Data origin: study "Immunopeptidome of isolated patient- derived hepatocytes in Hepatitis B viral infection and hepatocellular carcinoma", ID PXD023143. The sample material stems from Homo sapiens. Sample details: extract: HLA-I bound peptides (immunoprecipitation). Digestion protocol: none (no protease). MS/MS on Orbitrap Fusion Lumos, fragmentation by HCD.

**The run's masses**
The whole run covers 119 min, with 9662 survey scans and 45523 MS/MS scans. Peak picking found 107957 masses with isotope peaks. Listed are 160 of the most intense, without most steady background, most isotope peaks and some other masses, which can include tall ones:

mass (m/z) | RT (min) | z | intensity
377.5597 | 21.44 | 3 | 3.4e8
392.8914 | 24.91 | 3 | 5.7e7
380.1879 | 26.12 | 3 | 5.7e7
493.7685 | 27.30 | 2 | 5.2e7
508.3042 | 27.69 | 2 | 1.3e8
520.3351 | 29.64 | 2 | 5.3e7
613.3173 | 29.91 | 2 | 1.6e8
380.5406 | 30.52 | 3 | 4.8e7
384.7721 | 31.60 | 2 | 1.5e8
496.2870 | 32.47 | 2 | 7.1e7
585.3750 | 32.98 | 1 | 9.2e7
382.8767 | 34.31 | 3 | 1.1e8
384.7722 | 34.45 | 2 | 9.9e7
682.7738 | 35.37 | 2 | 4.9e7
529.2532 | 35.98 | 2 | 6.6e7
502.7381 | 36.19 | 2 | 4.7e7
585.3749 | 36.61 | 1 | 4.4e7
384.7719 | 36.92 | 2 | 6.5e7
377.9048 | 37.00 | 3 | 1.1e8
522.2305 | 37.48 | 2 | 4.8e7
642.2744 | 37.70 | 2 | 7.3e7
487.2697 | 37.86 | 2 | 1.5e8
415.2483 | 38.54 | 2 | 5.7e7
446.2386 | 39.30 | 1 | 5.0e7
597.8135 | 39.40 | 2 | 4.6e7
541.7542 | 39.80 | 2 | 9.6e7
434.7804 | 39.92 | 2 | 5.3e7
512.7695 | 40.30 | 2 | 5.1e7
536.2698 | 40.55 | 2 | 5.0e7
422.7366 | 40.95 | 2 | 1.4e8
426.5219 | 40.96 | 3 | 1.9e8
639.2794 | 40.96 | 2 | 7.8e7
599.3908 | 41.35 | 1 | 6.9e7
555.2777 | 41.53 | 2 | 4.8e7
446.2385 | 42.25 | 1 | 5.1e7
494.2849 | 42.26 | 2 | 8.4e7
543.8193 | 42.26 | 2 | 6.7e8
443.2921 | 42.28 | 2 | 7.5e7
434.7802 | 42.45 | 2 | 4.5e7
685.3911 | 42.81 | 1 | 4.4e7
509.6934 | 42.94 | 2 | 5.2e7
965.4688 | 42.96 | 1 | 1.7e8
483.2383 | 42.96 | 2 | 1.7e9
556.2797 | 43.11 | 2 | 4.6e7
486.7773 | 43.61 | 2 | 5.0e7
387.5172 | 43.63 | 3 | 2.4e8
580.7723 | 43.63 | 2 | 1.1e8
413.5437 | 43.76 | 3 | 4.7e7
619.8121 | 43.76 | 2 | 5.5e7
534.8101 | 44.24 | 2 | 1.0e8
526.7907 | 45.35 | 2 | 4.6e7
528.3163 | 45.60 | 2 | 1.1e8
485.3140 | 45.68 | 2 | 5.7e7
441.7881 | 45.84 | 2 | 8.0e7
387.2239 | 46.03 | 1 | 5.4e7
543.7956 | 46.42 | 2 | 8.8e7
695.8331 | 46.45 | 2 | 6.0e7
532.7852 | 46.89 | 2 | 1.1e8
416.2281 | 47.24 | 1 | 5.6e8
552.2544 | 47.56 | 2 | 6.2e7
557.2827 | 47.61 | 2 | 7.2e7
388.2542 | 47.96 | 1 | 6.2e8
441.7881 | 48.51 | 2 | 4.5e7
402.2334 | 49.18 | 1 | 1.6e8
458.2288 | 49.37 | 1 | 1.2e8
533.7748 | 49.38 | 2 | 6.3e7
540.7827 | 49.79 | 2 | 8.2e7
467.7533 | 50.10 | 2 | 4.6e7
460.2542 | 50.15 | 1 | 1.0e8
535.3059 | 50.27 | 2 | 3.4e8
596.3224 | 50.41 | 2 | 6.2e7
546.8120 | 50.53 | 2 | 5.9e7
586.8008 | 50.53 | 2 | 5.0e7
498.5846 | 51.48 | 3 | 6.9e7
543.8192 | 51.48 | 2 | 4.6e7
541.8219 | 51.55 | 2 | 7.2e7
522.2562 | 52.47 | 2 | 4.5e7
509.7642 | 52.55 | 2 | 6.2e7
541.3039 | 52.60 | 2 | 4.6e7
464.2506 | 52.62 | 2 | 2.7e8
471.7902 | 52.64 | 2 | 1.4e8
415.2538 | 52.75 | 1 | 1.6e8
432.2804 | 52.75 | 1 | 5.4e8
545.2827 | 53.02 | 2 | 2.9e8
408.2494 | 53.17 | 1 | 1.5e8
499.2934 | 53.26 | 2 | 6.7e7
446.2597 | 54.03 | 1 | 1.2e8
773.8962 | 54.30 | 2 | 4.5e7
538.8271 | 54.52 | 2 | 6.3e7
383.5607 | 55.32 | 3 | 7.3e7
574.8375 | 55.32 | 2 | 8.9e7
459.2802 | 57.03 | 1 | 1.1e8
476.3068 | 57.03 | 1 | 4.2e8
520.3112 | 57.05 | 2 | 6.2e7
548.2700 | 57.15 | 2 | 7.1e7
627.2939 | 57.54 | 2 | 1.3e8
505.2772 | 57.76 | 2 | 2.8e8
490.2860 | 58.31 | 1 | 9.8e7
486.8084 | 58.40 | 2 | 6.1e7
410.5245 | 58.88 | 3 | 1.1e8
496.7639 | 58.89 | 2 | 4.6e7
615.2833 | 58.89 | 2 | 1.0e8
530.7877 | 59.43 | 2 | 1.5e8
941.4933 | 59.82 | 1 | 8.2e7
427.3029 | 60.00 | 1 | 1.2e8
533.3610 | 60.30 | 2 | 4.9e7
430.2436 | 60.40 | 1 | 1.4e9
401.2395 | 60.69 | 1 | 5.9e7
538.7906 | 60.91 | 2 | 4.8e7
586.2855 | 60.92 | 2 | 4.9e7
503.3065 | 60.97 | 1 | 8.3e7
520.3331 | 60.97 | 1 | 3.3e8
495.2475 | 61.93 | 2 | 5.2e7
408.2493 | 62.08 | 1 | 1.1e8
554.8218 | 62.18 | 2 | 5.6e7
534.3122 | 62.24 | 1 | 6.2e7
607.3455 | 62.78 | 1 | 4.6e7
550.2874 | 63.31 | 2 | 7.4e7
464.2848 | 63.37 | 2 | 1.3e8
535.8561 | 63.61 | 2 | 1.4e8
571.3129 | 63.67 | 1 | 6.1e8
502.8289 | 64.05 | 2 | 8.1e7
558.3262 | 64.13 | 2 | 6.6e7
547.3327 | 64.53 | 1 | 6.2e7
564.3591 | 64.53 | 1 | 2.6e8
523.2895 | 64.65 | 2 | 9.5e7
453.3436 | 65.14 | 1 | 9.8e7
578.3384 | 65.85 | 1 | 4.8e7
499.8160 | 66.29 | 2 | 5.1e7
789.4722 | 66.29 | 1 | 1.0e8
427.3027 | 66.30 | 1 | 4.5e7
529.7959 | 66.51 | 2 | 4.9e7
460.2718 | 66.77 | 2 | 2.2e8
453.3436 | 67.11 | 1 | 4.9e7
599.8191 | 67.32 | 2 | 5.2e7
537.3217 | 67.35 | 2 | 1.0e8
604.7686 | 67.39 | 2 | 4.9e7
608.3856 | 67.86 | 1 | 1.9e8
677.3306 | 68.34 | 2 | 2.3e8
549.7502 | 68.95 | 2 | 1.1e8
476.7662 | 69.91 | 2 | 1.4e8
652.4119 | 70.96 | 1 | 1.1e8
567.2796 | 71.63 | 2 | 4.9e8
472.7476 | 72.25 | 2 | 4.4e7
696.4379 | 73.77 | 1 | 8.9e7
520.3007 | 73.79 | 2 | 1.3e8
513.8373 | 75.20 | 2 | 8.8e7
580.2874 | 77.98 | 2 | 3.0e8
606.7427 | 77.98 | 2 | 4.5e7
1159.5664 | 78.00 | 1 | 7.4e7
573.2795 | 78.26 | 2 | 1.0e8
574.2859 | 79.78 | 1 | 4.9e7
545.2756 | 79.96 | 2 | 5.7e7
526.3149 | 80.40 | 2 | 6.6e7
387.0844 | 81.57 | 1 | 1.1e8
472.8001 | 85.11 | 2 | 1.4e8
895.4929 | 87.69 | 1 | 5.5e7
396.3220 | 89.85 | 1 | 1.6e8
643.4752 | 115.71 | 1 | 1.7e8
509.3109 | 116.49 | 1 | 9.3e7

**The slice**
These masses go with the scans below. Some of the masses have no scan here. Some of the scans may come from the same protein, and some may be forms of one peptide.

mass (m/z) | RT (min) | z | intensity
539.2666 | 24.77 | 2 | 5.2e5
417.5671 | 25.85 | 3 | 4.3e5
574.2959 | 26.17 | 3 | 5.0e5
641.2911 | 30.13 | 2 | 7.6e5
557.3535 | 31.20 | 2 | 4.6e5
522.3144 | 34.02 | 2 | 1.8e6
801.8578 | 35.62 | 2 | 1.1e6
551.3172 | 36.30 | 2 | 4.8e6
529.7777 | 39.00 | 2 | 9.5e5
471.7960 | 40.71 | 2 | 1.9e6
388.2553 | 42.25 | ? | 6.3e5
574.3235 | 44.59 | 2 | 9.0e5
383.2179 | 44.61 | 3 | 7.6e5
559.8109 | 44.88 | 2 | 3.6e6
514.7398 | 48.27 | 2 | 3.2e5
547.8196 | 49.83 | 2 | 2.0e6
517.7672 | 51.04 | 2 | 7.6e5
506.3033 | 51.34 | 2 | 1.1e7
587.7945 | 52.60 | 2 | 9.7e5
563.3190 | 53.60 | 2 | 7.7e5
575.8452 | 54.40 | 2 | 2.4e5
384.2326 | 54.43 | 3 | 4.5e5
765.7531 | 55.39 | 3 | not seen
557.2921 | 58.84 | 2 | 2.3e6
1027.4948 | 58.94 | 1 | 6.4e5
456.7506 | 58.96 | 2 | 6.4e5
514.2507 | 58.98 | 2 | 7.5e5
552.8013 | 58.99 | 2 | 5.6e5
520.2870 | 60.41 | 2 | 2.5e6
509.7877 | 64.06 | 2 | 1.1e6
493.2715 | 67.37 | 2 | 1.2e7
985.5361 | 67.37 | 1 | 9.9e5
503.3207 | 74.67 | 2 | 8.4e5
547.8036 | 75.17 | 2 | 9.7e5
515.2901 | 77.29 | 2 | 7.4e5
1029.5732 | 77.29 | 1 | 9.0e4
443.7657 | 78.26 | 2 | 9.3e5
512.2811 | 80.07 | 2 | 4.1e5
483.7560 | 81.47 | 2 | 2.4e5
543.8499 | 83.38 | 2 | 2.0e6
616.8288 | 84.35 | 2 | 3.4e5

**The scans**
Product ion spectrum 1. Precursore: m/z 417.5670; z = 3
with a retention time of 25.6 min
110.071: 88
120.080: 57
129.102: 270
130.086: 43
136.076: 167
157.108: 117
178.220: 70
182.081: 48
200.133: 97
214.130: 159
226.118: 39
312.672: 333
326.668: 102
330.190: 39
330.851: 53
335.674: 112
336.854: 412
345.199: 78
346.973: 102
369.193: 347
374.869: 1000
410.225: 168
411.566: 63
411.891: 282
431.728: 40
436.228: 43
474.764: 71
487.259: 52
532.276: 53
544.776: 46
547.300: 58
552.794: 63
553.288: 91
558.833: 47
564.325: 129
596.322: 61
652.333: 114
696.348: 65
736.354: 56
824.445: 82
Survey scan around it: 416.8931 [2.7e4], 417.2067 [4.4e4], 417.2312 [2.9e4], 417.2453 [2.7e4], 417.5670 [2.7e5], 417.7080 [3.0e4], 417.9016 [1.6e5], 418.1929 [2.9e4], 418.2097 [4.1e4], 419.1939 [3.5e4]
Peak assignments:
564.325 → y4+
824.445 → y6+ +PY
157.108 → b2++ +RR
214.130 → b3++ +N
552.794 → b8++
129.102 → y1-H2O+
130.086 → y1-NH3+
547.300 → y4-NH3+
410.225 → b3-NH3+
335.674 → b5-NH3++
487.259 → b7-NH3++
411.566 → p-H2O+++
411.891 → p-NH3+++
120.080 → Imm-F
136.076 → Imm-Y
What it could be: {"RRNPYFRNK": "almost certain"}

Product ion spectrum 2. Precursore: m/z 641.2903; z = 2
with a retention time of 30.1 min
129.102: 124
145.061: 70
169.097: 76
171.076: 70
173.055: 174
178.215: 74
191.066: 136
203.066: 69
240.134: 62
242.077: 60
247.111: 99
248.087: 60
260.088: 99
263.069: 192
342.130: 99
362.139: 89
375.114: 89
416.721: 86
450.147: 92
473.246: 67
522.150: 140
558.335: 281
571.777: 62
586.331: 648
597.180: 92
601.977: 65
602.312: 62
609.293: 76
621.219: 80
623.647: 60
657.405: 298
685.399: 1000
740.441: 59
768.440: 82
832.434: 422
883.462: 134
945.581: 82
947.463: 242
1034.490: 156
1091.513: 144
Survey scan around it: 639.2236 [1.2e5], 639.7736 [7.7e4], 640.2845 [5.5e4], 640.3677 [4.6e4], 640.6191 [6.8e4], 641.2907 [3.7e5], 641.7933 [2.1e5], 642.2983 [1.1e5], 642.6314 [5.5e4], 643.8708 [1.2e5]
Peak assignments:
191.066 → y2+ +DG
248.087 → y3+ +G
450.147 → y5+ +DS
597.180 → y6+ +M[+15.9949]
473.246 → b5+
586.331 → b6+ +I
685.399 → b7+ +V
832.434 → b8+ +M[+15.9949]
416.721 → b8++
947.463 → b9+ +D
1034.490 → b10+ +S
1091.513 → b11+ +G
173.055 → y2-H2O+
768.440 → b8-CH4SO+
883.462 → b9-CH4SO+
558.335 → a6+
657.405 → a7+
609.293 → p-CH4SO++
145.061 → SG internal
203.066 → DS internal
242.077 → DSG-H2O internal
247.111 → VM[+15.9949] internal
260.088 → DSG internal
263.069 → M[+15.9949]D internal
362.139 → VM[+15.9949]D internal
375.114 → DSGD internal
What it could be: {"GRTTGIVM[+15.9949]DSGDG": "almost certain"}

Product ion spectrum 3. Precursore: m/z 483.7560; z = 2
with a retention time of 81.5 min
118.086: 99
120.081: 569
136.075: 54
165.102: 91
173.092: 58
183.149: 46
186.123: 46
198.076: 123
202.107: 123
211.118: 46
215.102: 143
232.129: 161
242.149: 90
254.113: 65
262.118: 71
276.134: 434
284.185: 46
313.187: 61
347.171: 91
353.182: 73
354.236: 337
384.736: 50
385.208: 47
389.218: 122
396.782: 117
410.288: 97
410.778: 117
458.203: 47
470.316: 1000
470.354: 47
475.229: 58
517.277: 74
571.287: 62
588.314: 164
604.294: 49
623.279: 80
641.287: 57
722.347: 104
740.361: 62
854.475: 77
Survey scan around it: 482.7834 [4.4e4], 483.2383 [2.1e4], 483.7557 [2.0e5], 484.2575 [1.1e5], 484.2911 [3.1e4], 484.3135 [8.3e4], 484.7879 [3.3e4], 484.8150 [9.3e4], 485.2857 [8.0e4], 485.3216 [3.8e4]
Peak assignments:
118.086 → y1+ +V
232.129 → y2+ +N
276.134 → b2+ +FQ
389.218 → b3+ +I
517.277 → b4+ +Q
588.314 → b5+ +A
215.102 → y2-NH3+
571.287 → b5-NH3+
313.187 → IQA internal
347.171 → QAF internal
120.081 → Imm-F
What it could be: {"FQIQAFNV": "highly likely"}

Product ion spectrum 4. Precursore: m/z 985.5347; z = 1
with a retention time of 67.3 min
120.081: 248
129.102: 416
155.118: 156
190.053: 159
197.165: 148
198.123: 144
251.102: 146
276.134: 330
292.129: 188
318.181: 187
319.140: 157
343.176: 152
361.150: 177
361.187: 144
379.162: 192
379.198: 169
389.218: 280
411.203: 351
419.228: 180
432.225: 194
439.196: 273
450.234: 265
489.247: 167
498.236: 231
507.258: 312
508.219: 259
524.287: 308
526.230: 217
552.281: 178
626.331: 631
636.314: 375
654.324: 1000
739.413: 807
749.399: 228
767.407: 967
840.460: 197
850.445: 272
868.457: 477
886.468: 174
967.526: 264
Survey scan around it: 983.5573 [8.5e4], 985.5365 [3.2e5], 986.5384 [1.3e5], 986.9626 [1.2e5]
Peak assignments:
379.198 → b3+ +KSY
450.234 → b4+ +A
507.258 → b5+ +G
654.324 → b6+ +F
767.407 → b7+ +L
868.457 → b8+ +T
432.225 → b4-H2O+
489.247 → b5-H2O+
636.314 → b6-H2O+
749.399 → b7-H2O+
850.445 → b8-H2O+
626.331 → a6+
739.413 → a7+
840.460 → a8+
967.526 → p-H2O+
251.102 → SY internal
276.134 → AGF internal
292.129 → YAG internal
318.181 → GFL internal
379.162 → SYAG internal
389.218 → AGFL internal
419.228 → GFLT internal
439.196 → YAGF internal
120.081 → Imm-F
What it could be: {"KSYAGFLTV": "almost certain"}

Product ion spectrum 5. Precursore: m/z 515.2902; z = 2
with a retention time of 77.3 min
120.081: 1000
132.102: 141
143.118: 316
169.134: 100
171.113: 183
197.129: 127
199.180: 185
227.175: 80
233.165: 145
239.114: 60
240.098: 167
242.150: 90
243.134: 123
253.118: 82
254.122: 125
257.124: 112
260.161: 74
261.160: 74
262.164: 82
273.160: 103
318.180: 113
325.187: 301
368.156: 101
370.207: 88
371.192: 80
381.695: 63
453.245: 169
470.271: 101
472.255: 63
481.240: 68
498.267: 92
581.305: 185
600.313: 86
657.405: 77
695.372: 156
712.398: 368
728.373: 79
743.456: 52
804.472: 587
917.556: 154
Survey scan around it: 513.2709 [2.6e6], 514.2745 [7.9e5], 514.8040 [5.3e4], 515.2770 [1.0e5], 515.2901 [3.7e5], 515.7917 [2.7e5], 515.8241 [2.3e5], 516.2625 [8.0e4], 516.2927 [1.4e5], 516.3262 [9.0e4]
Peak assignments:
132.102 → y1+ +I
260.161 → y2+ +Q
712.398 → y6+
171.113 → b2+ +GL
318.180 → b3+ +F
242.150 → y2-H2O+
243.134 → y2-NH3+
370.207 → y3-H2O+
371.192 → y3-NH3+
498.267 → y4-H2O+
695.372 → y6-NH3+
143.118 → a2+
169.134 → PV-CO internal
197.129 → PV internal
233.165 → LF-CO internal
257.124 → QQ internal
261.160 → LF internal
325.187 → PVQ internal
453.245 → PVQQ internal
472.255 → FPVQ internal
581.305 → PVQQQ internal
120.081 → Imm-F
What it could be: {"GLFPVQQQI": "almost certain"}
Apparently also in the isolation window: ILFNRVLGV/2 at m/z 515.82, with b2+ 227.175, y6+ 657.405, b6+ 743.456, y7+ 804.472, y8+ 917.556

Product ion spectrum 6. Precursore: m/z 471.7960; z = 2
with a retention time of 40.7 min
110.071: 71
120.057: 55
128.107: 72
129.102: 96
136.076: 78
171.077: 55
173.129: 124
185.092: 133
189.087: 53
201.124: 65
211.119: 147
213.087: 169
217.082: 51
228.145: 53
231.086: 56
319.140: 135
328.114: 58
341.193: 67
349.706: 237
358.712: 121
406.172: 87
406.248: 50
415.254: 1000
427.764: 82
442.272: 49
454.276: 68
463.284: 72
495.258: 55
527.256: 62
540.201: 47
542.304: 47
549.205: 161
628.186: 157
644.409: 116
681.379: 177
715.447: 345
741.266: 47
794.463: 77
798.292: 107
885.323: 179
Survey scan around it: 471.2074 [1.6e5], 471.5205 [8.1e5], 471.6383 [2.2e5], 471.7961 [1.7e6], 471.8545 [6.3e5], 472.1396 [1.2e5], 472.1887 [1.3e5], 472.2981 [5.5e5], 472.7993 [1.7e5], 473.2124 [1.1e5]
Peak assignments:
644.409 → y6+
715.447 → y7+ +A
228.145 → b2+ +AR
542.304 → b6+
349.706 → b7++ +R
406.248 → b8++ +L
427.764 → y8-NH3++
211.119 → b2-NH3+
681.379 → b7-NH3+
341.193 → b7-NH3++
794.463 → b8-NH3+
463.284 → p-NH3++
What it could be: {"ARAGSVRLI": "almost certain"}

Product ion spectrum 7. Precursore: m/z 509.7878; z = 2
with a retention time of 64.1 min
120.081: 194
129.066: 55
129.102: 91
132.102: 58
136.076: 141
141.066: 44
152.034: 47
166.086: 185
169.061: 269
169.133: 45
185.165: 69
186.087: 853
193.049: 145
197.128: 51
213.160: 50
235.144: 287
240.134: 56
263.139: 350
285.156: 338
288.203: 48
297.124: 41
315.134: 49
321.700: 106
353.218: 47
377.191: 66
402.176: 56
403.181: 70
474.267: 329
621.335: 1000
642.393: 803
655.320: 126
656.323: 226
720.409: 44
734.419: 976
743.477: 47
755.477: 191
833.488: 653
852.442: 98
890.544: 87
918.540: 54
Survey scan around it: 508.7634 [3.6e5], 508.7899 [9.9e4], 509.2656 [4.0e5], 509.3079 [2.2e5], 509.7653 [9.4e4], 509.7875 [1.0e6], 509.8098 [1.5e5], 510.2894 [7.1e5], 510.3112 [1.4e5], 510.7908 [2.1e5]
Peak assignments:
132.102 → y1+ +I
288.203 → y2+ +R
474.267 → y4+ +GE
621.335 → y5+ +F
734.419 → y6+ +L
833.488 → y7+ +V
186.087 → b2+ +GQ
285.156 → b3+ +V
169.061 → b2-NH3+
185.165 → VL-CO internal
213.160 → VL internal
120.081 → Imm-F
What it could be: {"GQVLFGERI": "almost certain"}

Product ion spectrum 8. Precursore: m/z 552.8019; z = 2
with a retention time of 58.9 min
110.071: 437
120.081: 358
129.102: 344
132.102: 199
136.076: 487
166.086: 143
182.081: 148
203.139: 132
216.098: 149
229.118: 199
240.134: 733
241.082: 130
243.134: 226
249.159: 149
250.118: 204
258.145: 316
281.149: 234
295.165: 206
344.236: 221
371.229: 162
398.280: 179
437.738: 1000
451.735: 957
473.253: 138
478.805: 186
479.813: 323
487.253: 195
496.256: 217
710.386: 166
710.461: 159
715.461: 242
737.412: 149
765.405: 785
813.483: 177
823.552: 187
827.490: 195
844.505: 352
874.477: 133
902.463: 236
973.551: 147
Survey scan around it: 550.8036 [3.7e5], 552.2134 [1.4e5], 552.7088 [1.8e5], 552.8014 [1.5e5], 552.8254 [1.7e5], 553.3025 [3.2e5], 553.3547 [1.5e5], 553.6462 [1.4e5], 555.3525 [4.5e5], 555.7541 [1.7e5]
Peak assignments:
132.102 → y1+ +L
203.139 → y2+ +A
827.490 → y7+
765.405 → b6+
902.463 → b7+ +H
451.735 → b7++
487.253 → b8++ +A
250.118 → a2+
737.412 → a6+
110.071 → Imm-H
120.081 → Imm-F
136.076 → Imm-Y
What it could be: {"NYLRAFHAL": "almost certain"}

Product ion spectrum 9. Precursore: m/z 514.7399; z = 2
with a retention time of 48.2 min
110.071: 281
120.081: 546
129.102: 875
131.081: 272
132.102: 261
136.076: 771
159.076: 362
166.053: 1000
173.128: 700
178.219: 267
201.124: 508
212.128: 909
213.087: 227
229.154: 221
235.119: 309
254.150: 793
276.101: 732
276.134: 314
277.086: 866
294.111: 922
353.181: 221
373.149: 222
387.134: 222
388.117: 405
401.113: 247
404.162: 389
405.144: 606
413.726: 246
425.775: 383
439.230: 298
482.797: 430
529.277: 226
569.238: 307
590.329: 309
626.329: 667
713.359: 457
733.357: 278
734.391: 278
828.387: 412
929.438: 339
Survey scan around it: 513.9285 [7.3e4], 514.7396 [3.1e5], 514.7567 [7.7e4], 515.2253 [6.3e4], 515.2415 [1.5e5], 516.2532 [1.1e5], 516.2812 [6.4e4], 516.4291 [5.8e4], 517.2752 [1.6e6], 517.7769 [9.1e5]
Peak assignments:
166.053 → y1+ +M[+15.9949]
294.111 → y2+ +Q
569.238 → y4+ +FQ
159.076 → b2+ +AS
276.101 → y2-H2O+
277.086 → y2-NH3+
404.162 → y3-H2O+
405.144 → y3-NH3+
254.150 → b3-H2O+
131.081 → a2+
120.081 → Imm-F
What it could be: {"ASLSTFQQM[+15.9949]": "almost certain"}

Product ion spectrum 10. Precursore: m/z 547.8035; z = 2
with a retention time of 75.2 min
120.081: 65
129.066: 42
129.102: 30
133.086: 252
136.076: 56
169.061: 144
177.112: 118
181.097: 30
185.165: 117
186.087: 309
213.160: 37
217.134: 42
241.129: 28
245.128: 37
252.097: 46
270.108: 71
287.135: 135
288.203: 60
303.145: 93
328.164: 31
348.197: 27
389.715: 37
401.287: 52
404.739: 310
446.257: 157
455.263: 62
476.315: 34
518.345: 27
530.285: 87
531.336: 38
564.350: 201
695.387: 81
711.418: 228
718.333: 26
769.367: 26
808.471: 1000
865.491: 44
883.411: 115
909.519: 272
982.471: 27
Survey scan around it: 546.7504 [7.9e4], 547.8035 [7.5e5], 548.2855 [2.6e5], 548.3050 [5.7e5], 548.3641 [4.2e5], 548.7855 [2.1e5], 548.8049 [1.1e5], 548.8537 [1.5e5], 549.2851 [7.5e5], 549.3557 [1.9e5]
Peak assignments:
288.203 → y2+ +RI
401.287 → y3+ +I
564.350 → y4+ +Y
711.418 → y5+ +F
808.471 → y6+ +P
404.739 → y6++
909.519 → y7+ +T
455.263 → y7++
186.087 → b2+ +GQ
287.135 → b3+ +T
446.257 → y7-H2O++
169.061 → b2-NH3+
270.108 → b3-NH3+
217.134 → PF-CO internal
245.128 → PF internal
120.081 → Imm-F
136.076 → Imm-Y
What it could be: {"GQTPFYIRI": "almost certain"}

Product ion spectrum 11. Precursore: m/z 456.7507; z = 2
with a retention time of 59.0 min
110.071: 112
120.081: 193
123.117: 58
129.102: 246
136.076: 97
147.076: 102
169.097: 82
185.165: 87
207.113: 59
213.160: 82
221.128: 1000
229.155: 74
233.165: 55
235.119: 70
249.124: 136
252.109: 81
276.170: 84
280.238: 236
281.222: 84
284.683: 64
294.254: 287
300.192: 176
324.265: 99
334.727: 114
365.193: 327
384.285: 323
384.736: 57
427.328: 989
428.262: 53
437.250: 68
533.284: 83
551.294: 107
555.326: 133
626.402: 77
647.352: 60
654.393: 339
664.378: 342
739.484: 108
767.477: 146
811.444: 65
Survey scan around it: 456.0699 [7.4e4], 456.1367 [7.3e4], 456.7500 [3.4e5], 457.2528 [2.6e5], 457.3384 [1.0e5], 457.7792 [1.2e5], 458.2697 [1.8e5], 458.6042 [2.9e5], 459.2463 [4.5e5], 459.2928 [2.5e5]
Peak assignments:
300.192 → y3+ +PAL
437.250 → y4+ +H
551.294 → y5+ +N
664.378 → y6+ +L
811.444 → y7+ +F
249.124 → b2+ +TF
647.352 → y6-NH3+
221.128 → a2+
365.193 → LNH internal
110.071 → Imm-H
120.081 → Imm-F
What it could be: {"TFLNHPAL": "almost certain"}

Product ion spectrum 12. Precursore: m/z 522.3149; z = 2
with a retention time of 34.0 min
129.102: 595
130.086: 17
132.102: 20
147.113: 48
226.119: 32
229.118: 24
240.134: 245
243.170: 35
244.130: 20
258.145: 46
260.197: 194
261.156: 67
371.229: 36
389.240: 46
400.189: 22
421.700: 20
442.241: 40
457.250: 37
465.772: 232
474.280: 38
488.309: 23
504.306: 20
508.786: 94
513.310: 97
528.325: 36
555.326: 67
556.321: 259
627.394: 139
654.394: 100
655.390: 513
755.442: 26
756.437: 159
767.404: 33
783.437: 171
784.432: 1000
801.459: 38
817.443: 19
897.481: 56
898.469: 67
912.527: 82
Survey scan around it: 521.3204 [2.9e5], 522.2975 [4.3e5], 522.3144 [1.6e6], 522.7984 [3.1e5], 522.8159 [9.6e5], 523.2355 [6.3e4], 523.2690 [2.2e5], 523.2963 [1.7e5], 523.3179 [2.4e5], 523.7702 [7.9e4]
Peak assignments:
132.102 → y1+ +I
260.197 → y2+ +K
389.240 → y3+ +E
488.309 → y4+ +V
457.250 → b4+
556.321 → b5+ +V
655.390 → b6+ +V
784.432 → b7+ +E
912.527 → b8+ +K
243.170 → y2-NH3+
371.229 → y3-H2O+
767.404 → b7-NH3+
528.325 → a5+
627.394 → a6+
756.437 → a7+
513.310 → p-H2O++
229.118 → VE internal
240.134 → EK-H2O internal
258.145 → EK internal
What it could be: {"RQTAVVEKI": "almost certain"}

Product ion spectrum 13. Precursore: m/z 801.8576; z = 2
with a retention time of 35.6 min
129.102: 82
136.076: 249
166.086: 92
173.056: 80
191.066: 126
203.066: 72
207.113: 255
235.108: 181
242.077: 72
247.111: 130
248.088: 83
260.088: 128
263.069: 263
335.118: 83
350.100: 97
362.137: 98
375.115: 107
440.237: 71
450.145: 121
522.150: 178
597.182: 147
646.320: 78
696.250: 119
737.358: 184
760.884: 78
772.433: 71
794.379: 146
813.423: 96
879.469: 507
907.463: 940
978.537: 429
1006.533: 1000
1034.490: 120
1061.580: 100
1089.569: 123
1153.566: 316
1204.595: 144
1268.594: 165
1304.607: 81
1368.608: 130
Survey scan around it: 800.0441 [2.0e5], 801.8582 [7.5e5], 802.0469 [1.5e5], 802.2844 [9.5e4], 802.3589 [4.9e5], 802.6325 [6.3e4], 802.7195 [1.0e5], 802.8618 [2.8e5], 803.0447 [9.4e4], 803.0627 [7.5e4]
Compared with scan 2, the neutral mass is about 321.13 Da heavier. Shared peaks include that scan's y2+, y3+, y5+ and y6+. Shifted by that mass: that scan's b5+ to 794.379 (b8+ here), b6+ to 907.463 (b9+ here), b7+ to 1006.533 (b10+ here), b8+ to 1153.566 (b11+ here), b9+ to 1268.594 (b12+ here).
Peak assignments:
191.066 → y2+ +DG
248.088 → y3+ +G
335.118 → y4+ +S
450.145 → y5+ +D
597.182 → y6+ +M[+15.9949]
696.250 → y7+ +V
1368.608 → y14+
235.108 → b2+ +YA
737.358 → b7+
794.379 → b8+ +G
907.463 → b9+ +I
1006.533 → b10+ +V
1153.566 → b11+ +M[+15.9949]
1268.594 → b12+ +D
173.056 → y2-H2O+
1304.607 → y14-CH4SO+
1089.569 → b11-CH4SO+
1204.595 → b12-CH4SO+
207.113 → a2+
879.469 → a9+
978.537 → a10+
203.066 → DS internal
242.077 → DSG-H2O internal
247.111 → VM[+15.9949] internal
260.088 → DSG internal
263.069 → M[+15.9949]D internal
350.100 → M[+15.9949]DS internal
362.137 → VM[+15.9949]D internal
375.115 → DSGD internal
136.076 → Imm-Y
What it could be: {"YASGRTTGIVM[+15.9949]DSGDG": "almost certain"}

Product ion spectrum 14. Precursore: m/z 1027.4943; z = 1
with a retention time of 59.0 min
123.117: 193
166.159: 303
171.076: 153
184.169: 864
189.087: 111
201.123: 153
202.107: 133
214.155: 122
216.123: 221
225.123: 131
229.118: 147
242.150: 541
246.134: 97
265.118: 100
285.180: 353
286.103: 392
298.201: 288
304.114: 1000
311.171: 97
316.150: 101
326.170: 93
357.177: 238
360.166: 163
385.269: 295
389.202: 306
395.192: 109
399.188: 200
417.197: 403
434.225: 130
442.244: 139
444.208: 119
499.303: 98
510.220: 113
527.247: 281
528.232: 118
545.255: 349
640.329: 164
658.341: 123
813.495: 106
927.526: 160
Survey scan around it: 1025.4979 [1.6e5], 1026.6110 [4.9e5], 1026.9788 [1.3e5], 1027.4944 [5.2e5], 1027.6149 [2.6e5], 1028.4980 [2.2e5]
Peak assignments:
189.087 → b2+ +TS
304.114 → b3+ +D
417.197 → b4+ +L
545.255 → b5+ +Q
658.341 → b6+ +L
265.118 → y2-H2O+
399.188 → b4-H2O+
527.247 → b5-H2O+
528.232 → b5-NH3+
640.329 → b6-H2O+
389.202 → a4+
316.150 → SDL internal
357.177 → DLQ internal
444.208 → SDLQ internal
What it could be: {"TSDLQLSTY": "almost certain"}

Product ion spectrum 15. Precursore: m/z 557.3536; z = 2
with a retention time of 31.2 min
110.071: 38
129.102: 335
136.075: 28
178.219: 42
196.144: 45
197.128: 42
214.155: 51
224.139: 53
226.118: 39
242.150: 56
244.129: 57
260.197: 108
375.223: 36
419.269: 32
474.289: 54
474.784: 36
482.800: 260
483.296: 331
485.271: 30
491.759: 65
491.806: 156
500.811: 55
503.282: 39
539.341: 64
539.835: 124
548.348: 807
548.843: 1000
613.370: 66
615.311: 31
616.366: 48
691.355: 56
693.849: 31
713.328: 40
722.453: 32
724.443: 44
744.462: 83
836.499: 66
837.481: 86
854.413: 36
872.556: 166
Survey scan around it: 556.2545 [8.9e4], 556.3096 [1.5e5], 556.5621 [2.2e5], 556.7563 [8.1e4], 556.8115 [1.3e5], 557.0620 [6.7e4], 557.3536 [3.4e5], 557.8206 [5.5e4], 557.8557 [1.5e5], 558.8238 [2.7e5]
Peak assignments:
260.197 → y2+ +KI
375.223 → y3+ +D
503.282 → y4+ +Q
616.366 → y5+ +L
744.462 → y6+ +K
872.556 → y7+ +K
242.150 → b2+ +QL
491.806 → b8++
485.271 → y4-H2O+
224.139 → b2-H2O+
722.453 → b6-NH3+
836.499 → b7-H2O+
837.481 → b7-NH3+
482.800 → b8-H2O++
483.296 → b8-NH3++
214.155 → a2+
548.348 → p-H2O++
548.843 → p-NH3++
244.129 → DK internal
What it could be: {"QLKKLQDKI": "almost certain"}

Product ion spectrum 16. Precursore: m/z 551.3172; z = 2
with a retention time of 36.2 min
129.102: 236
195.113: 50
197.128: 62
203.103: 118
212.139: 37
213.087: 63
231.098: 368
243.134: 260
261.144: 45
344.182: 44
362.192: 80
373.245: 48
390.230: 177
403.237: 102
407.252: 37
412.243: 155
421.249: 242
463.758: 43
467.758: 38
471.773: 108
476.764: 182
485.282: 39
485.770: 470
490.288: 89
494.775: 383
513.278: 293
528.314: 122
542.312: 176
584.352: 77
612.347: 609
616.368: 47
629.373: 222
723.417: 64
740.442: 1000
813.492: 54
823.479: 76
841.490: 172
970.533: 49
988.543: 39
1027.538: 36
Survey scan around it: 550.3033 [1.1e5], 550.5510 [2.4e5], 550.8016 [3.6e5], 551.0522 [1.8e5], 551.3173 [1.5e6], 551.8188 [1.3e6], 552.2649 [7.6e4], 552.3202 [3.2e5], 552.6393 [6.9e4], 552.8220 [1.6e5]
Peak assignments:
261.144 → y2+ +EI
362.192 → y3+ +T
490.288 → y4+ +K
513.278 → b4+
612.347 → b5+ +V
740.442 → b6+ +K
841.490 → b7+ +T
421.249 → b7++
970.533 → b8+ +E
485.770 → b8++
243.134 → y2-H2O+
344.182 → y3-H2O+
723.417 → b6-NH3+
823.479 → b7-H2O+
412.243 → b7-H2O++
476.764 → b8-H2O++
485.282 → a4+
584.352 → a5+
813.492 → a7+
542.312 → p-H2O++
203.103 → TE-CO internal
213.087 → TE-H2O internal
231.098 → TE internal
What it could be: {"RINEVKTEI": "almost certain"}

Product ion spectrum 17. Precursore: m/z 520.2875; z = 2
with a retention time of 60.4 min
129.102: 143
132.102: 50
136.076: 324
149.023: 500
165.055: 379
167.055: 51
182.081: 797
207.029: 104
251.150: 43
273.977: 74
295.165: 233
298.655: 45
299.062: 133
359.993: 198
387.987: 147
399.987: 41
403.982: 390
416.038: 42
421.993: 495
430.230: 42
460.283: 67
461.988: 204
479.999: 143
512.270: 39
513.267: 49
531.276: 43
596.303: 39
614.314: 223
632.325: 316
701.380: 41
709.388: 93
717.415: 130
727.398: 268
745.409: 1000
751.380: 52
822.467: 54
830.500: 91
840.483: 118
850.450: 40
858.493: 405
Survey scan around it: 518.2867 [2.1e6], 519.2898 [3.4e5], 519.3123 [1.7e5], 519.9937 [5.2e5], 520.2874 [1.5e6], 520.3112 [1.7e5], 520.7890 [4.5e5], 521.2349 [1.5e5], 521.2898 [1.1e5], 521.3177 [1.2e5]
Peak assignments:
182.081 → y1+ +Y
295.165 → y2+ +L
531.276 → b6+
632.325 → b7+ +T
745.409 → b8+ +I
858.493 → b9+ +L
513.267 → b6-H2O+
614.314 → b7-H2O+
727.398 → b8-H2O+
840.483 → b9-H2O+
717.415 → a8+
830.500 → a9+
136.076 → Imm-Y
What it could be: {"ITGTASTILY": "highly likely"}

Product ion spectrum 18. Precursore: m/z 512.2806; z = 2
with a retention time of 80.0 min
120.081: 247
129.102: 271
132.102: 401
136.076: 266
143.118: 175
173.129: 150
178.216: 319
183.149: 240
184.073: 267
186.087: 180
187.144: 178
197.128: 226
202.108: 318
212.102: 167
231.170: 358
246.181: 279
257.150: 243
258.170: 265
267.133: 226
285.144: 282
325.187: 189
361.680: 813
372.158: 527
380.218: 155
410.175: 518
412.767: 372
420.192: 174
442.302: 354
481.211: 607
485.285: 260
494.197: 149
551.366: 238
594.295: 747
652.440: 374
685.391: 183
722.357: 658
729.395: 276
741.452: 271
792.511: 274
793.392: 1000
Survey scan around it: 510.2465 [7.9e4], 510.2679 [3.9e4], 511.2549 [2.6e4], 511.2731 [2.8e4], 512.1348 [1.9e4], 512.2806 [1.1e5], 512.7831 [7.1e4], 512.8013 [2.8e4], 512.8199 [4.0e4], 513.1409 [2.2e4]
Peak assignments:
132.102 → y1+ +L
231.170 → y2+ +V
410.175 → b3+ +M[+15.9949]YV
481.211 → b4+ +A
594.295 → b5+ +I
722.357 → b6+ +Q
793.392 → b7+ +A
729.395 → b7-CH4SO+
136.076 → Imm-Y
What it could be: {"M[+15.9949]YVAIQAVL": "almost certain"}

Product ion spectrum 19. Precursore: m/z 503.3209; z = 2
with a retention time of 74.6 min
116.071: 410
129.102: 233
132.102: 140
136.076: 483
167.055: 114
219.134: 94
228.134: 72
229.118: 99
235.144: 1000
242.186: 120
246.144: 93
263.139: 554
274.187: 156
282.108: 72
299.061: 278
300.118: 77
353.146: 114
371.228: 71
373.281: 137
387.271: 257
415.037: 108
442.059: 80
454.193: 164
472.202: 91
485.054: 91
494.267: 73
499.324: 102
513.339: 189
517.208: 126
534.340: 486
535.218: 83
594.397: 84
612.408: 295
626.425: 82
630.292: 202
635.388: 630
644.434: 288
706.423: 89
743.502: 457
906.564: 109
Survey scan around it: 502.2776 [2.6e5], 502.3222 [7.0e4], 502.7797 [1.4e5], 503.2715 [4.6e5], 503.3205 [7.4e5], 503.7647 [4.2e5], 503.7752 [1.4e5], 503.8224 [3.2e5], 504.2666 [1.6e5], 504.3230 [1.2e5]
Peak assignments:
132.102 → y1+ +I
373.281 → y3+ +KL
644.434 → y6+ +GTL
743.502 → y7+ +V
906.564 → y8+ +Y
263.139 → b2+ +VY
626.425 → y6-H2O+
235.144 → a2+
371.228 → VGTL internal
136.076 → Imm-Y
What it could be: {"VYVGTLKLI": "almost certain"}

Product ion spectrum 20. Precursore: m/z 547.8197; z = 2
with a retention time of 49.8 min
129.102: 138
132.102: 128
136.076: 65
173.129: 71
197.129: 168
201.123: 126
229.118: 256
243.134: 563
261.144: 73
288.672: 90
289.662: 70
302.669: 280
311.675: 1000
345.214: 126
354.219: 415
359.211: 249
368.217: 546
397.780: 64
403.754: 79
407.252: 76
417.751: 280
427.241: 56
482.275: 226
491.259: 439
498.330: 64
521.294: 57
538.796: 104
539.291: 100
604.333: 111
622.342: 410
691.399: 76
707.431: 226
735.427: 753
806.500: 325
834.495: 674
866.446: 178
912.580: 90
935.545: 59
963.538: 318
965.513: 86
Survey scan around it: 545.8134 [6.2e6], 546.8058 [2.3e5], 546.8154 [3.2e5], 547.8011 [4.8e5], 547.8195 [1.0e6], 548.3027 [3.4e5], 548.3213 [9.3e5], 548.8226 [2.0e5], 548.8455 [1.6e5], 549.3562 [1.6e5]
Peak assignments:
132.102 → y1+ +I
261.144 → y2+ +E
407.252 → b3+ +RLH
521.294 → b4+ +N
622.342 → b5+ +T
311.675 → b5++
735.427 → b6+ +I
368.217 → b6++
834.495 → b7+ +V
417.751 → b7++
963.538 → b8+ +E
482.275 → b8++
243.134 → y2-H2O+
604.333 → b5-H2O+
302.669 → b5-H2O++
359.211 → b6-H2O++
707.431 → a6+
806.500 → a7+
935.545 → a8+
201.123 → VE-CO internal
229.118 → VE internal
What it could be: {"RLHNTIVEI": "almost certain"}

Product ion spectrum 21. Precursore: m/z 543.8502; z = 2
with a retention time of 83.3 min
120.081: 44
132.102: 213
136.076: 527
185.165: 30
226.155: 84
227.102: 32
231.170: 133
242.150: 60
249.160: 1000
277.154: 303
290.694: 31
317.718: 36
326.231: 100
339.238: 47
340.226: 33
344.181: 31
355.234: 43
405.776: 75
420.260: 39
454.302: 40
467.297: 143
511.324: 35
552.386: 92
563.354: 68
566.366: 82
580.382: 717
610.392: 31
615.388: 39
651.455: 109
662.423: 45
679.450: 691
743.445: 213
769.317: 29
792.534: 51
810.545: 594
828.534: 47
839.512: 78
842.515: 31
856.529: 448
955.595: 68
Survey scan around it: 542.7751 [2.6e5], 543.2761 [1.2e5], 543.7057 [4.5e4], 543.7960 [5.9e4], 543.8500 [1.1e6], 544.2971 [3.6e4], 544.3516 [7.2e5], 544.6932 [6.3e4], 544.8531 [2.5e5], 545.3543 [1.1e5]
Peak assignments:
132.102 → y1+ +I
231.170 → y2+ +V
810.545 → y7+
405.776 → y7++
277.154 → b2+ +YL
615.388 → b5+ +PKI
743.445 → b6+ +Q
856.529 → b7+ +L
955.595 → b8+ +V
454.302 → y4-H2O+
249.160 → a2+
828.534 → a7+
226.155 → PK internal
242.150 → IQ internal
339.238 → LPK internal
355.234 → IQL internal
467.297 → PKIQ internal
580.382 → PKIQL internal
679.450 → PKIQLV internal
136.076 → Imm-Y
What it could be: {"YLPKIQLVI": "almost certain"}

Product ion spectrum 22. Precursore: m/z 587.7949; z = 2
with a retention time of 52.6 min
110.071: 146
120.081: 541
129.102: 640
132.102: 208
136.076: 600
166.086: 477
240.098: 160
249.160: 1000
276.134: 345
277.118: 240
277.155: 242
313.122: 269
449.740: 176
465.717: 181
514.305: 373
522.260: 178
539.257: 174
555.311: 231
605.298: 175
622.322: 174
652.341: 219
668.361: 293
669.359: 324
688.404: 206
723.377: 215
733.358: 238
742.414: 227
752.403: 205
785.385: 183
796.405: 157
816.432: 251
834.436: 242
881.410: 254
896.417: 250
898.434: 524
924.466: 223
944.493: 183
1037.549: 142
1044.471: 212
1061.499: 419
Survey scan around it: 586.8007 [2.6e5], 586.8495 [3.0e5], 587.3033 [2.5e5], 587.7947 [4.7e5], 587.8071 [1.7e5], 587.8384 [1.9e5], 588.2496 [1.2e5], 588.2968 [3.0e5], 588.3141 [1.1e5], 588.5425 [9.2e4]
Peak assignments:
166.086 → y1+ +F
898.434 → y7+
1061.499 → y8+ +Y
277.155 → b2+ +IY
752.403 → b6+
276.134 → y2-H2O+
277.118 → y2-NH3+
834.436 → y7-CH4SO+
881.410 → y7-NH3+
1044.471 → y8-NH3+
688.404 → b6-CH4SO+
249.160 → a2+
120.081 → Imm-F
136.076 → Imm-Y
What it could be: {"IYKSIM[+15.9949]EQF": "almost certain"}

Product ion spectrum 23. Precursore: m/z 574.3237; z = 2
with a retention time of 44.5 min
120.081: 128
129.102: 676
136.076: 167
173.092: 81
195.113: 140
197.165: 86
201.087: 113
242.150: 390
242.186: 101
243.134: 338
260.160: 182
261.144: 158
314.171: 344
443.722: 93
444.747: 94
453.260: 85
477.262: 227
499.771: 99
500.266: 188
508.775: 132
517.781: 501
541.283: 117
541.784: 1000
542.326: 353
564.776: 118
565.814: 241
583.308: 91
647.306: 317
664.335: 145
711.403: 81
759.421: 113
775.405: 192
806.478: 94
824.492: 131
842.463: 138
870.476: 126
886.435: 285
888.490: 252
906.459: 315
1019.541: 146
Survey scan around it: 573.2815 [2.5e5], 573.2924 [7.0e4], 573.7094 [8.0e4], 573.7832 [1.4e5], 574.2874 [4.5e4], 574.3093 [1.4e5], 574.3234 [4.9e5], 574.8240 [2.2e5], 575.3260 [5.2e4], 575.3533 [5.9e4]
Peak assignments:
260.160 → y2+ +QI
759.421 → y6+
906.459 → y7+ +M[+15.9949]
1019.541 → y8+ +I
242.186 → b2+ +KI
647.306 → b5+ +M[+15.9949]EE
775.405 → b6+ +K
888.490 → b7+ +I
444.747 → b7++
508.775 → b8++ +Q
242.150 → y2-H2O+
243.134 → y2-NH3+
842.463 → y7-CH4SO+
583.308 → b5-CH4SO+
711.403 → b6-CH4SO+
824.492 → b7-CH4SO+
870.476 → b7-H2O+
499.771 → b8-H2O++
500.266 → b8-NH3++
542.326 → p-CH4SO++
565.814 → p-NH3++
What it could be: {"KIM[+15.9949]EEKIQI": "highly likely", "KLEM[+15.9949]EKLQL": "less likely"}
Another sequence also explains some of the peaks.

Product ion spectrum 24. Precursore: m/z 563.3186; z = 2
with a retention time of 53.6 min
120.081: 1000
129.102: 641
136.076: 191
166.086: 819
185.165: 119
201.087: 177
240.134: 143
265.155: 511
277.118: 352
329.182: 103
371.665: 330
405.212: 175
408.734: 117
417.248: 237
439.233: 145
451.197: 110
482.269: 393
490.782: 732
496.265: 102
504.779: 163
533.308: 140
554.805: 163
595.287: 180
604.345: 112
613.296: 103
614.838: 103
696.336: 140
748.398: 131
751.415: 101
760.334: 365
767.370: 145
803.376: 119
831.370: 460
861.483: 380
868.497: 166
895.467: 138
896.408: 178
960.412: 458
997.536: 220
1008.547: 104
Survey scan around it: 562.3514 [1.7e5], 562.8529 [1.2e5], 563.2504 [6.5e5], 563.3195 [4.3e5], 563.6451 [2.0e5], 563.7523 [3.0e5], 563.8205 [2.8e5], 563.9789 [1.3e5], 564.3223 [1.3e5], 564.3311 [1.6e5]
Peak assignments:
265.155 → y2+ +FV
868.497 → y7+
997.536 → y8+ +E
405.212 → b3+ +KEF
533.308 → b4+ +K
748.398 → b6+ +SQ
861.483 → b7+ +L
1008.547 → b8+ +F
504.779 → b8++
240.134 → b2-H2O+
496.265 → b8-NH3++
554.805 → p-NH3++
329.182 → SQL internal
120.081 → Imm-F
What it could be: {"KEFKSQLFV": "almost certain"}
Apparently also in the isolation window: KYFSSM[+15.9949]AEF/2 at m/z 563.25, with y1+ 166.086, b3+ 439.233, b5+ 613.296, b6+ 760.334, b7+ 831.370, b8+ 960.412

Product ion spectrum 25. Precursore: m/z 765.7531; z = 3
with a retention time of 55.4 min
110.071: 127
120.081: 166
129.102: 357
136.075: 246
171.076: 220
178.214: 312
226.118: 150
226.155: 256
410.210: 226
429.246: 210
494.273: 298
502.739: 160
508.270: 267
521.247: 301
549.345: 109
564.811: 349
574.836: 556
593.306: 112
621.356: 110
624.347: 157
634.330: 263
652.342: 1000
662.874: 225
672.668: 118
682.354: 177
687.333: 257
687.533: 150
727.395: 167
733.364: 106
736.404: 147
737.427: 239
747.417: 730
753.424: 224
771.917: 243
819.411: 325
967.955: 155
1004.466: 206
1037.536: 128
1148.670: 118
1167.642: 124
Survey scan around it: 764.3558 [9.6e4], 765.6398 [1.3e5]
Peak assignments:
429.246 → y4+
753.424 → y7+ +PLN
1167.642 → y11+
682.354 → b6+
819.411 → b7+ +H
410.210 → b7++
508.270 → b9++ +PV
564.811 → b10++ +L
621.356 → b11++ +L
736.404 → b13++ +TE
771.917 → b14++ +A
1037.536 → y10-NH3+
120.081 → b2-NH3++
662.874 → b12-H2O++
727.395 → b13-H2O++
110.071 → Imm-H
What it could be: {"RVAPEEHPVLLTEAPLNPKAN": "highly likely"}

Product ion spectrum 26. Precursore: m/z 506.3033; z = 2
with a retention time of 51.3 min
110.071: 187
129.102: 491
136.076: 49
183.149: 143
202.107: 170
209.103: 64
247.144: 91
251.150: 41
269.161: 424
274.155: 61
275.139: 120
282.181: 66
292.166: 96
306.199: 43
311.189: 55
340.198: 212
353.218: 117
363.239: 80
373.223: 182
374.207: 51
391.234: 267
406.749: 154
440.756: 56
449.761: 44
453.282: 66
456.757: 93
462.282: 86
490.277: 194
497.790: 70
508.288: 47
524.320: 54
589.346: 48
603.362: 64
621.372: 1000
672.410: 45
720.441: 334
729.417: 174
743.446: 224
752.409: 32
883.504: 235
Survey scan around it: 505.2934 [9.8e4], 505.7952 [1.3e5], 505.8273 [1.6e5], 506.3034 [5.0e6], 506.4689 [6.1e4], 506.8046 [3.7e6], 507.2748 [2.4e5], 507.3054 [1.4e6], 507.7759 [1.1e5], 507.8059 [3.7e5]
Peak assignments:
269.161 → y2+ +HL
340.198 → y3+ +A
453.282 → y4+ +I
524.320 → y5+ +A
621.372 → y6+ +P
311.189 → y6++
720.441 → y7+ +V
883.504 → y8+ +Y
292.166 → b2+ +KY
391.234 → b3+ +V
672.410 → b6+ +PAI
743.446 → b7+ +A
440.756 → b8++ +H
251.150 → y2-H2O+
274.155 → b2-H2O+
275.139 → b2-NH3+
373.223 → b3-H2O+
374.207 → b3-NH3+
363.239 → a3+
497.790 → p-NH3++
209.103 → AH internal
282.181 → PAI internal
353.218 → PAIA internal
490.277 → PAIAH internal
110.071 → Imm-H
136.076 → Imm-Y
What it could be: {"KYVPAIAHL": "almost certain"}

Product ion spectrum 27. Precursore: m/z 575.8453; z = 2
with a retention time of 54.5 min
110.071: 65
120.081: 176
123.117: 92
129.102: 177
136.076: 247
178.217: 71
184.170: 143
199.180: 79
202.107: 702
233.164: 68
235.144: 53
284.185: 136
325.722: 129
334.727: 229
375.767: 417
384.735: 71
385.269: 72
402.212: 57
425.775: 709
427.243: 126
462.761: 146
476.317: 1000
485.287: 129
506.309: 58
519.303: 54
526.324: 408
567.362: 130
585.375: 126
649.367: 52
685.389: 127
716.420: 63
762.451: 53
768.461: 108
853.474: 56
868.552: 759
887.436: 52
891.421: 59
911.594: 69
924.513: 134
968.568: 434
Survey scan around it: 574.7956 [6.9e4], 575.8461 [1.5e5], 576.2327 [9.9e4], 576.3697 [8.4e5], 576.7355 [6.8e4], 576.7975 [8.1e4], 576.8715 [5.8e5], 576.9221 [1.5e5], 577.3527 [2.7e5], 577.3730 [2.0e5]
Peak assignments:
716.420 → y6+
853.474 → y7+ +H
427.243 → y7++
924.513 → y8+ +A
462.761 → y8++
519.303 → y9++ +L
649.367 → b6+
762.451 → b7+ +L
129.102 → y1-H2O+
199.180 → a2+
110.071 → Imm-H
What it could be: {"LLAHVDLIEK": "highly likely"}

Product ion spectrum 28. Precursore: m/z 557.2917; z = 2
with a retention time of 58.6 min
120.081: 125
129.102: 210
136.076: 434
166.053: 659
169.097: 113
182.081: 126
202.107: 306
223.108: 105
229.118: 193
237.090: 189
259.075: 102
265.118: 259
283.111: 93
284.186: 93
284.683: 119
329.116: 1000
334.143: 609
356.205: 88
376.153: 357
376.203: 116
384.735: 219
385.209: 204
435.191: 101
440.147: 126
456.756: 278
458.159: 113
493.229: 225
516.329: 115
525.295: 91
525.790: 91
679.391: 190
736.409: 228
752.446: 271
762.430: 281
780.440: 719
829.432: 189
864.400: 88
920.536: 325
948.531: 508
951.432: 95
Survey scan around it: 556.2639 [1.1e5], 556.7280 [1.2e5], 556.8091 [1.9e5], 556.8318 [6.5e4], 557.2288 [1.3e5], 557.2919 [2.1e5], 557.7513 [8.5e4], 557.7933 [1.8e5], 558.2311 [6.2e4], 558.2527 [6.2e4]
Peak assignments:
166.053 → y1+ +M[+15.9949]
237.090 → y2+ +A
334.143 → y3+ +P
435.191 → y4+ +T
516.329 → b4+
679.391 → b5+ +Y
780.440 → b6+ +T
948.531 → b8+ +PA
762.430 → b6-H2O+
752.446 → a6+
920.536 → a8+
525.295 → p-CH4SO++
169.097 → PA internal
265.118 → YT internal
120.081 → Imm-F
136.076 → Imm-Y
What it could be: {"IRFVYTPAM[+15.9949]": "almost certain"}

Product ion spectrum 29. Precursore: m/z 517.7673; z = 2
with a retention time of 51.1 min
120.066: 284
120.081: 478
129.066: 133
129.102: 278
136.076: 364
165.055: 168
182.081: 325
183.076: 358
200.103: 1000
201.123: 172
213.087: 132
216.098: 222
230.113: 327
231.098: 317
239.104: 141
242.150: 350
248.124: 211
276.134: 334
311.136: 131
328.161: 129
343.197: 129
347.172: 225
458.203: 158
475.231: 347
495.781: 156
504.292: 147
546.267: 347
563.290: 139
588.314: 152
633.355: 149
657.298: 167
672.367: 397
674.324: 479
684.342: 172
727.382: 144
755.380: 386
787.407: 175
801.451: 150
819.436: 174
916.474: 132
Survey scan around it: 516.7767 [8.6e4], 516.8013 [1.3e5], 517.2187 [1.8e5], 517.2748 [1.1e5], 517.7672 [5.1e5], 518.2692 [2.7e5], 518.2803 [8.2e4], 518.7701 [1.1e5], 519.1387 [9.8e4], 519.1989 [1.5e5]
Peak assignments:
120.066 → y1+ +T
248.124 → y2+ +Q
200.103 → b2+ +AQ
347.172 → b3+ +F
475.231 → b4+ +Q
546.267 → b5+ +A
674.324 → b6+ +Q
787.407 → b7+ +L
230.113 → y2-H2O+
231.098 → y2-NH3+
343.197 → y3-H2O+
183.076 → b2-NH3+
458.203 → b4-NH3+
657.298 → b6-NH3+
242.150 → QL internal
276.134 → QF internal
328.161 → QAQ internal
120.081 → Imm-F
What it could be: {"AQFQAQLQT": "almost certain"}

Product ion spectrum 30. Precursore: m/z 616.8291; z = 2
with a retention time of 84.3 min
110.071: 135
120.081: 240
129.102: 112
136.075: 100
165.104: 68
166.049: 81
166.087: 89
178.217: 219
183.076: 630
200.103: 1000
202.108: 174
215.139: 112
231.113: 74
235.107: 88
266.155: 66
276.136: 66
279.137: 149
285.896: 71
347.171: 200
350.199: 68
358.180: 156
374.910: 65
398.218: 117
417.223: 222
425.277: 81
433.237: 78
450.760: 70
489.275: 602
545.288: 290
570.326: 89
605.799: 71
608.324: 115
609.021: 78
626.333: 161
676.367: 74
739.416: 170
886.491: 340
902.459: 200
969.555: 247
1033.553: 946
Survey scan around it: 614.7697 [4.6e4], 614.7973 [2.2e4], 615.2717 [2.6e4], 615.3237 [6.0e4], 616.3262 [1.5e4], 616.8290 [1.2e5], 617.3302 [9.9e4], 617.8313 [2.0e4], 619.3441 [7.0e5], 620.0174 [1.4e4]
Peak assignments:
279.137 → y2+ +M[+15.9949]I
489.275 → y4+ +PL
626.333 → y5+ +H
739.416 → y6+ +I
886.491 → y7+ +F
1033.553 → y8+ +F
200.103 → b2+ +AQ
347.171 → b3+ +F
215.139 → y2-CH4SO+
425.277 → y4-CH4SO+
969.555 → y8-CH4SO+
183.076 → b2-NH3+
276.136 → QF internal
358.180 → PLM[+15.9949] internal
398.218 → FIH internal
545.288 → FFIH internal
110.071 → Imm-H
120.081 → Imm-F
What it could be: {"AQFFIHPLM[+15.9949]I": "almost certain"}

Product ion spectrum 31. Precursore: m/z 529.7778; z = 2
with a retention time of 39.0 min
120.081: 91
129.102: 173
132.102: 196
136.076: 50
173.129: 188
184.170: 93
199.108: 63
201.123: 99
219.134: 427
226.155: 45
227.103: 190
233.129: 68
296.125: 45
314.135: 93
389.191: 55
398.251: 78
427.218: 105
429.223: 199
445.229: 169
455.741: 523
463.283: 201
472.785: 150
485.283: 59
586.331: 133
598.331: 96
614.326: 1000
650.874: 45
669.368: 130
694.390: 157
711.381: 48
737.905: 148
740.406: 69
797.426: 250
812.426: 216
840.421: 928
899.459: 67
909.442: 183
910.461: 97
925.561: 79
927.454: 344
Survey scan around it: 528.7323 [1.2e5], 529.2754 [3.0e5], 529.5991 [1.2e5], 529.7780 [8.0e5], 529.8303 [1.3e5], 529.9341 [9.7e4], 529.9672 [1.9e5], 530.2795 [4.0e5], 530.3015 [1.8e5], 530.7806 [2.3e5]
Peak assignments:
132.102 → y1+ +I
219.134 → y2+ +S
445.229 → y4+ +PE
398.251 → b3+ +RLQ
485.283 → b4+ +S
614.326 → b5+ +E
711.381 → b6+ +P
840.421 → b7+ +E
927.454 → b8+ +S
201.123 → y2-H2O+
427.218 → y4-H2O+
909.442 → b8-H2O+
586.331 → a5+
812.426 → a7+
899.459 → a8+
199.108 → EP-CO internal
227.103 → EP internal
296.125 → SEP-H2O internal
314.135 → SEP internal
What it could be: {"RLQSEPESI": "highly likely"}

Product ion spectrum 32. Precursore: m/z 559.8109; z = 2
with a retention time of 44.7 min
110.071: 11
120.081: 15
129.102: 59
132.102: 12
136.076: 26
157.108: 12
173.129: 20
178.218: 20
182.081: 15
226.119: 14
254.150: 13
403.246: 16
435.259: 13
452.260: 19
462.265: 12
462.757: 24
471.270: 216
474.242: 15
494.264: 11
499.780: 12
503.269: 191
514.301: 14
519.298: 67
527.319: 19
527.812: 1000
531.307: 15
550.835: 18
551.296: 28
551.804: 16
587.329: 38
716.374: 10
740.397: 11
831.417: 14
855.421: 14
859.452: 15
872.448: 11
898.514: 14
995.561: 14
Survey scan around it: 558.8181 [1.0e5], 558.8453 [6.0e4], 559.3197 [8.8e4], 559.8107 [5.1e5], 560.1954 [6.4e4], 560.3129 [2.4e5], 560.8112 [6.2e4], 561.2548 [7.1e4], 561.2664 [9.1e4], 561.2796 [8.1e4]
Peak assignments:
132.102 → y1+ +I
716.374 → y6+
403.246 → b3+ +RVF
587.329 → b5+ +PS
831.417 → b7+ +PM[+15.9949]
494.264 → b8++ +R
898.514 → y8-CH4SO+
527.812 → p-CH4SO++
551.296 → p-NH3++
120.081 → Imm-F
What it could be: {"RVFPSPM[+15.9949]RI": "highly likely"}

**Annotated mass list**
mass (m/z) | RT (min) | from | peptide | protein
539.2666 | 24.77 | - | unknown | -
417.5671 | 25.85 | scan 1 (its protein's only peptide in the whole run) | RRNPYFRNK | TSPYL1 (rests on one peptide)
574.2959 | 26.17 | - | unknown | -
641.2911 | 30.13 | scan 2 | GRTTGIVM[+15.9949]DSGDG | ACTB (or a close relative)
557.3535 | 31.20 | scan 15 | QLKKLQDKI | PACSIN2
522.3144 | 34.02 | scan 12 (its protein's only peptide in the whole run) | RQTAVVEKI | GTPBP2 (rests on one peptide)
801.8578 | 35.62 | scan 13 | YASGRTTGIVM[+15.9949]DSGDG | ACTB (or a close relative)
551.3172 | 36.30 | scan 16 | RINEVKTEI | TWF2
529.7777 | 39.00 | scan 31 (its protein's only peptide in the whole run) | RLQSEPESI | CLTA (rests on one peptide)
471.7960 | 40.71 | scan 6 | ARAGSVRLI | TWF2
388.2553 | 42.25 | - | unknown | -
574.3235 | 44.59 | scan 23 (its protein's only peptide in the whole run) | KIM[+15.9949]EEKIQI | XIAP (rests on one peptide)
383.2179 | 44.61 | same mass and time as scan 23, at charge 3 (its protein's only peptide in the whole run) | KIM[+15.9949]EEKIQI | XIAP (rests on one peptide)
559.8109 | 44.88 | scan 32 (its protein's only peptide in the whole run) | RVFPSPM[+15.9949]RI | PLCL2 (rests on one peptide)
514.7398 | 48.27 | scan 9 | ASLSTFQQM[+15.9949] | ACTB (or a close relative)
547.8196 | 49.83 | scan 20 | RLHNTIVEI | SMC4
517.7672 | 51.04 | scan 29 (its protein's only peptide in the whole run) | AQFQAQLQT | TSC22D1 (rests on one peptide)
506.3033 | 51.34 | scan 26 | KYVPAIAHL | CPVL
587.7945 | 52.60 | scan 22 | IYKSIM[+15.9949]EQF | BAIAP2L2
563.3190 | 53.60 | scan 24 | KEFKSQLFV | NRDC
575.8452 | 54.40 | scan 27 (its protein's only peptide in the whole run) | LLAHVDLIEK | POLR2L (rests on one peptide)
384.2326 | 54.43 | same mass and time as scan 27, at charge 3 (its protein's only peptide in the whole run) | LLAHVDLIEK | POLR2L (rests on one peptide)
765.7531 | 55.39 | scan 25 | RVAPEEHPVLLTEAPLNPKAN | ACTB (or a close relative)
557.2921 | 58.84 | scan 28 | IRFVYTPAM[+15.9949] | TIMP1
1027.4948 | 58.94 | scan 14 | TSDLQLSTY | ATP6AP1
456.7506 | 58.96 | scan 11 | TFLNHPAL | TAB3 (or a close relative)
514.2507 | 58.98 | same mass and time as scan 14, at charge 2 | TSDLQLSTY | ATP6AP1
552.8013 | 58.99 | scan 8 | NYLRAFHAL | BAIAP2L2
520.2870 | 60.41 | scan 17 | ITGTASTILY | TM9SF2
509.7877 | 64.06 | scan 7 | GQVLFGERI | TM9SF2
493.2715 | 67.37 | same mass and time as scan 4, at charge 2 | KSYAGFLTV | CPVL
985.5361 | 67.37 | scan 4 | KSYAGFLTV | CPVL
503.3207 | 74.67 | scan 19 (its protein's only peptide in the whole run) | VYVGTLKLI | SLC30A7 (rests on one peptide)
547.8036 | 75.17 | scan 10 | GQTPFYIRI | MRPL15
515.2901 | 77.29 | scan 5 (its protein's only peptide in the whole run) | GLFPVQQQI | KIAA0586 (rests on one peptide)
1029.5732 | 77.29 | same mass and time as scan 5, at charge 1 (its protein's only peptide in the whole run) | GLFPVQQQI | KIAA0586 (rests on one peptide)
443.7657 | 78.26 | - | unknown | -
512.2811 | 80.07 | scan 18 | M[+15.9949]YVAIQAVL | ACTB (or a close relative)
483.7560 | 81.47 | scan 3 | FQIQAFNV | ATP6AP1
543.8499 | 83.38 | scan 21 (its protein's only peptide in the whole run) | YLPKIQLVI | CYP26B1 (rests on one peptide)
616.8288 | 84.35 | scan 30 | AQFFIHPLM[+15.9949]I | NRDC

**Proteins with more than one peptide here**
- Scans 2, 9, 13, 18 and 25: 5 peptides of Actin, cytoplasmic 1 (ACTB, P60709). These scans cover residues 95-115, 132-140, 143-158 and 347-355 of its 375 residues. Each could also come from a close relative.
- Scans 3 and 14: 2 peptides of V-type proton ATPase subunit S1 (ATP6AP1, Q15904). These scans cover residues 69-77 and 400-407 of its 470 residues.
- Scans 4 and 26: 2 peptides of Probable serine carboxypeptidase CPVL (CPVL, Q9H3G5). These scans cover residues 72-80 and 208-216 of its 476 residues.
- Scans 6 and 16: 2 peptides of Twinfilin-2 (TWF2, Q6IBS0). These scans cover residues 20-28 and 158-166 of its 349 residues.
- Scans 7 and 17: 2 peptides of Transmembrane 9 superfamily member 2 (TM9SF2, Q99805). These scans cover residues 97-105 and 617-626 of its 663 residues.
- Scans 8 and 22: 2 peptides of BAR/IMD domain-containing adapter protein 2-like 2 (BAIAP2L2, Q6UXY1). These scans cover residues 15-23 and 36-44 of its 529 residues.
- Scans 24 and 30: 2 peptides of Nardilysin (NRDC, O43847). These scans cover residues 291-300 and 849-857 of its 1151 residues.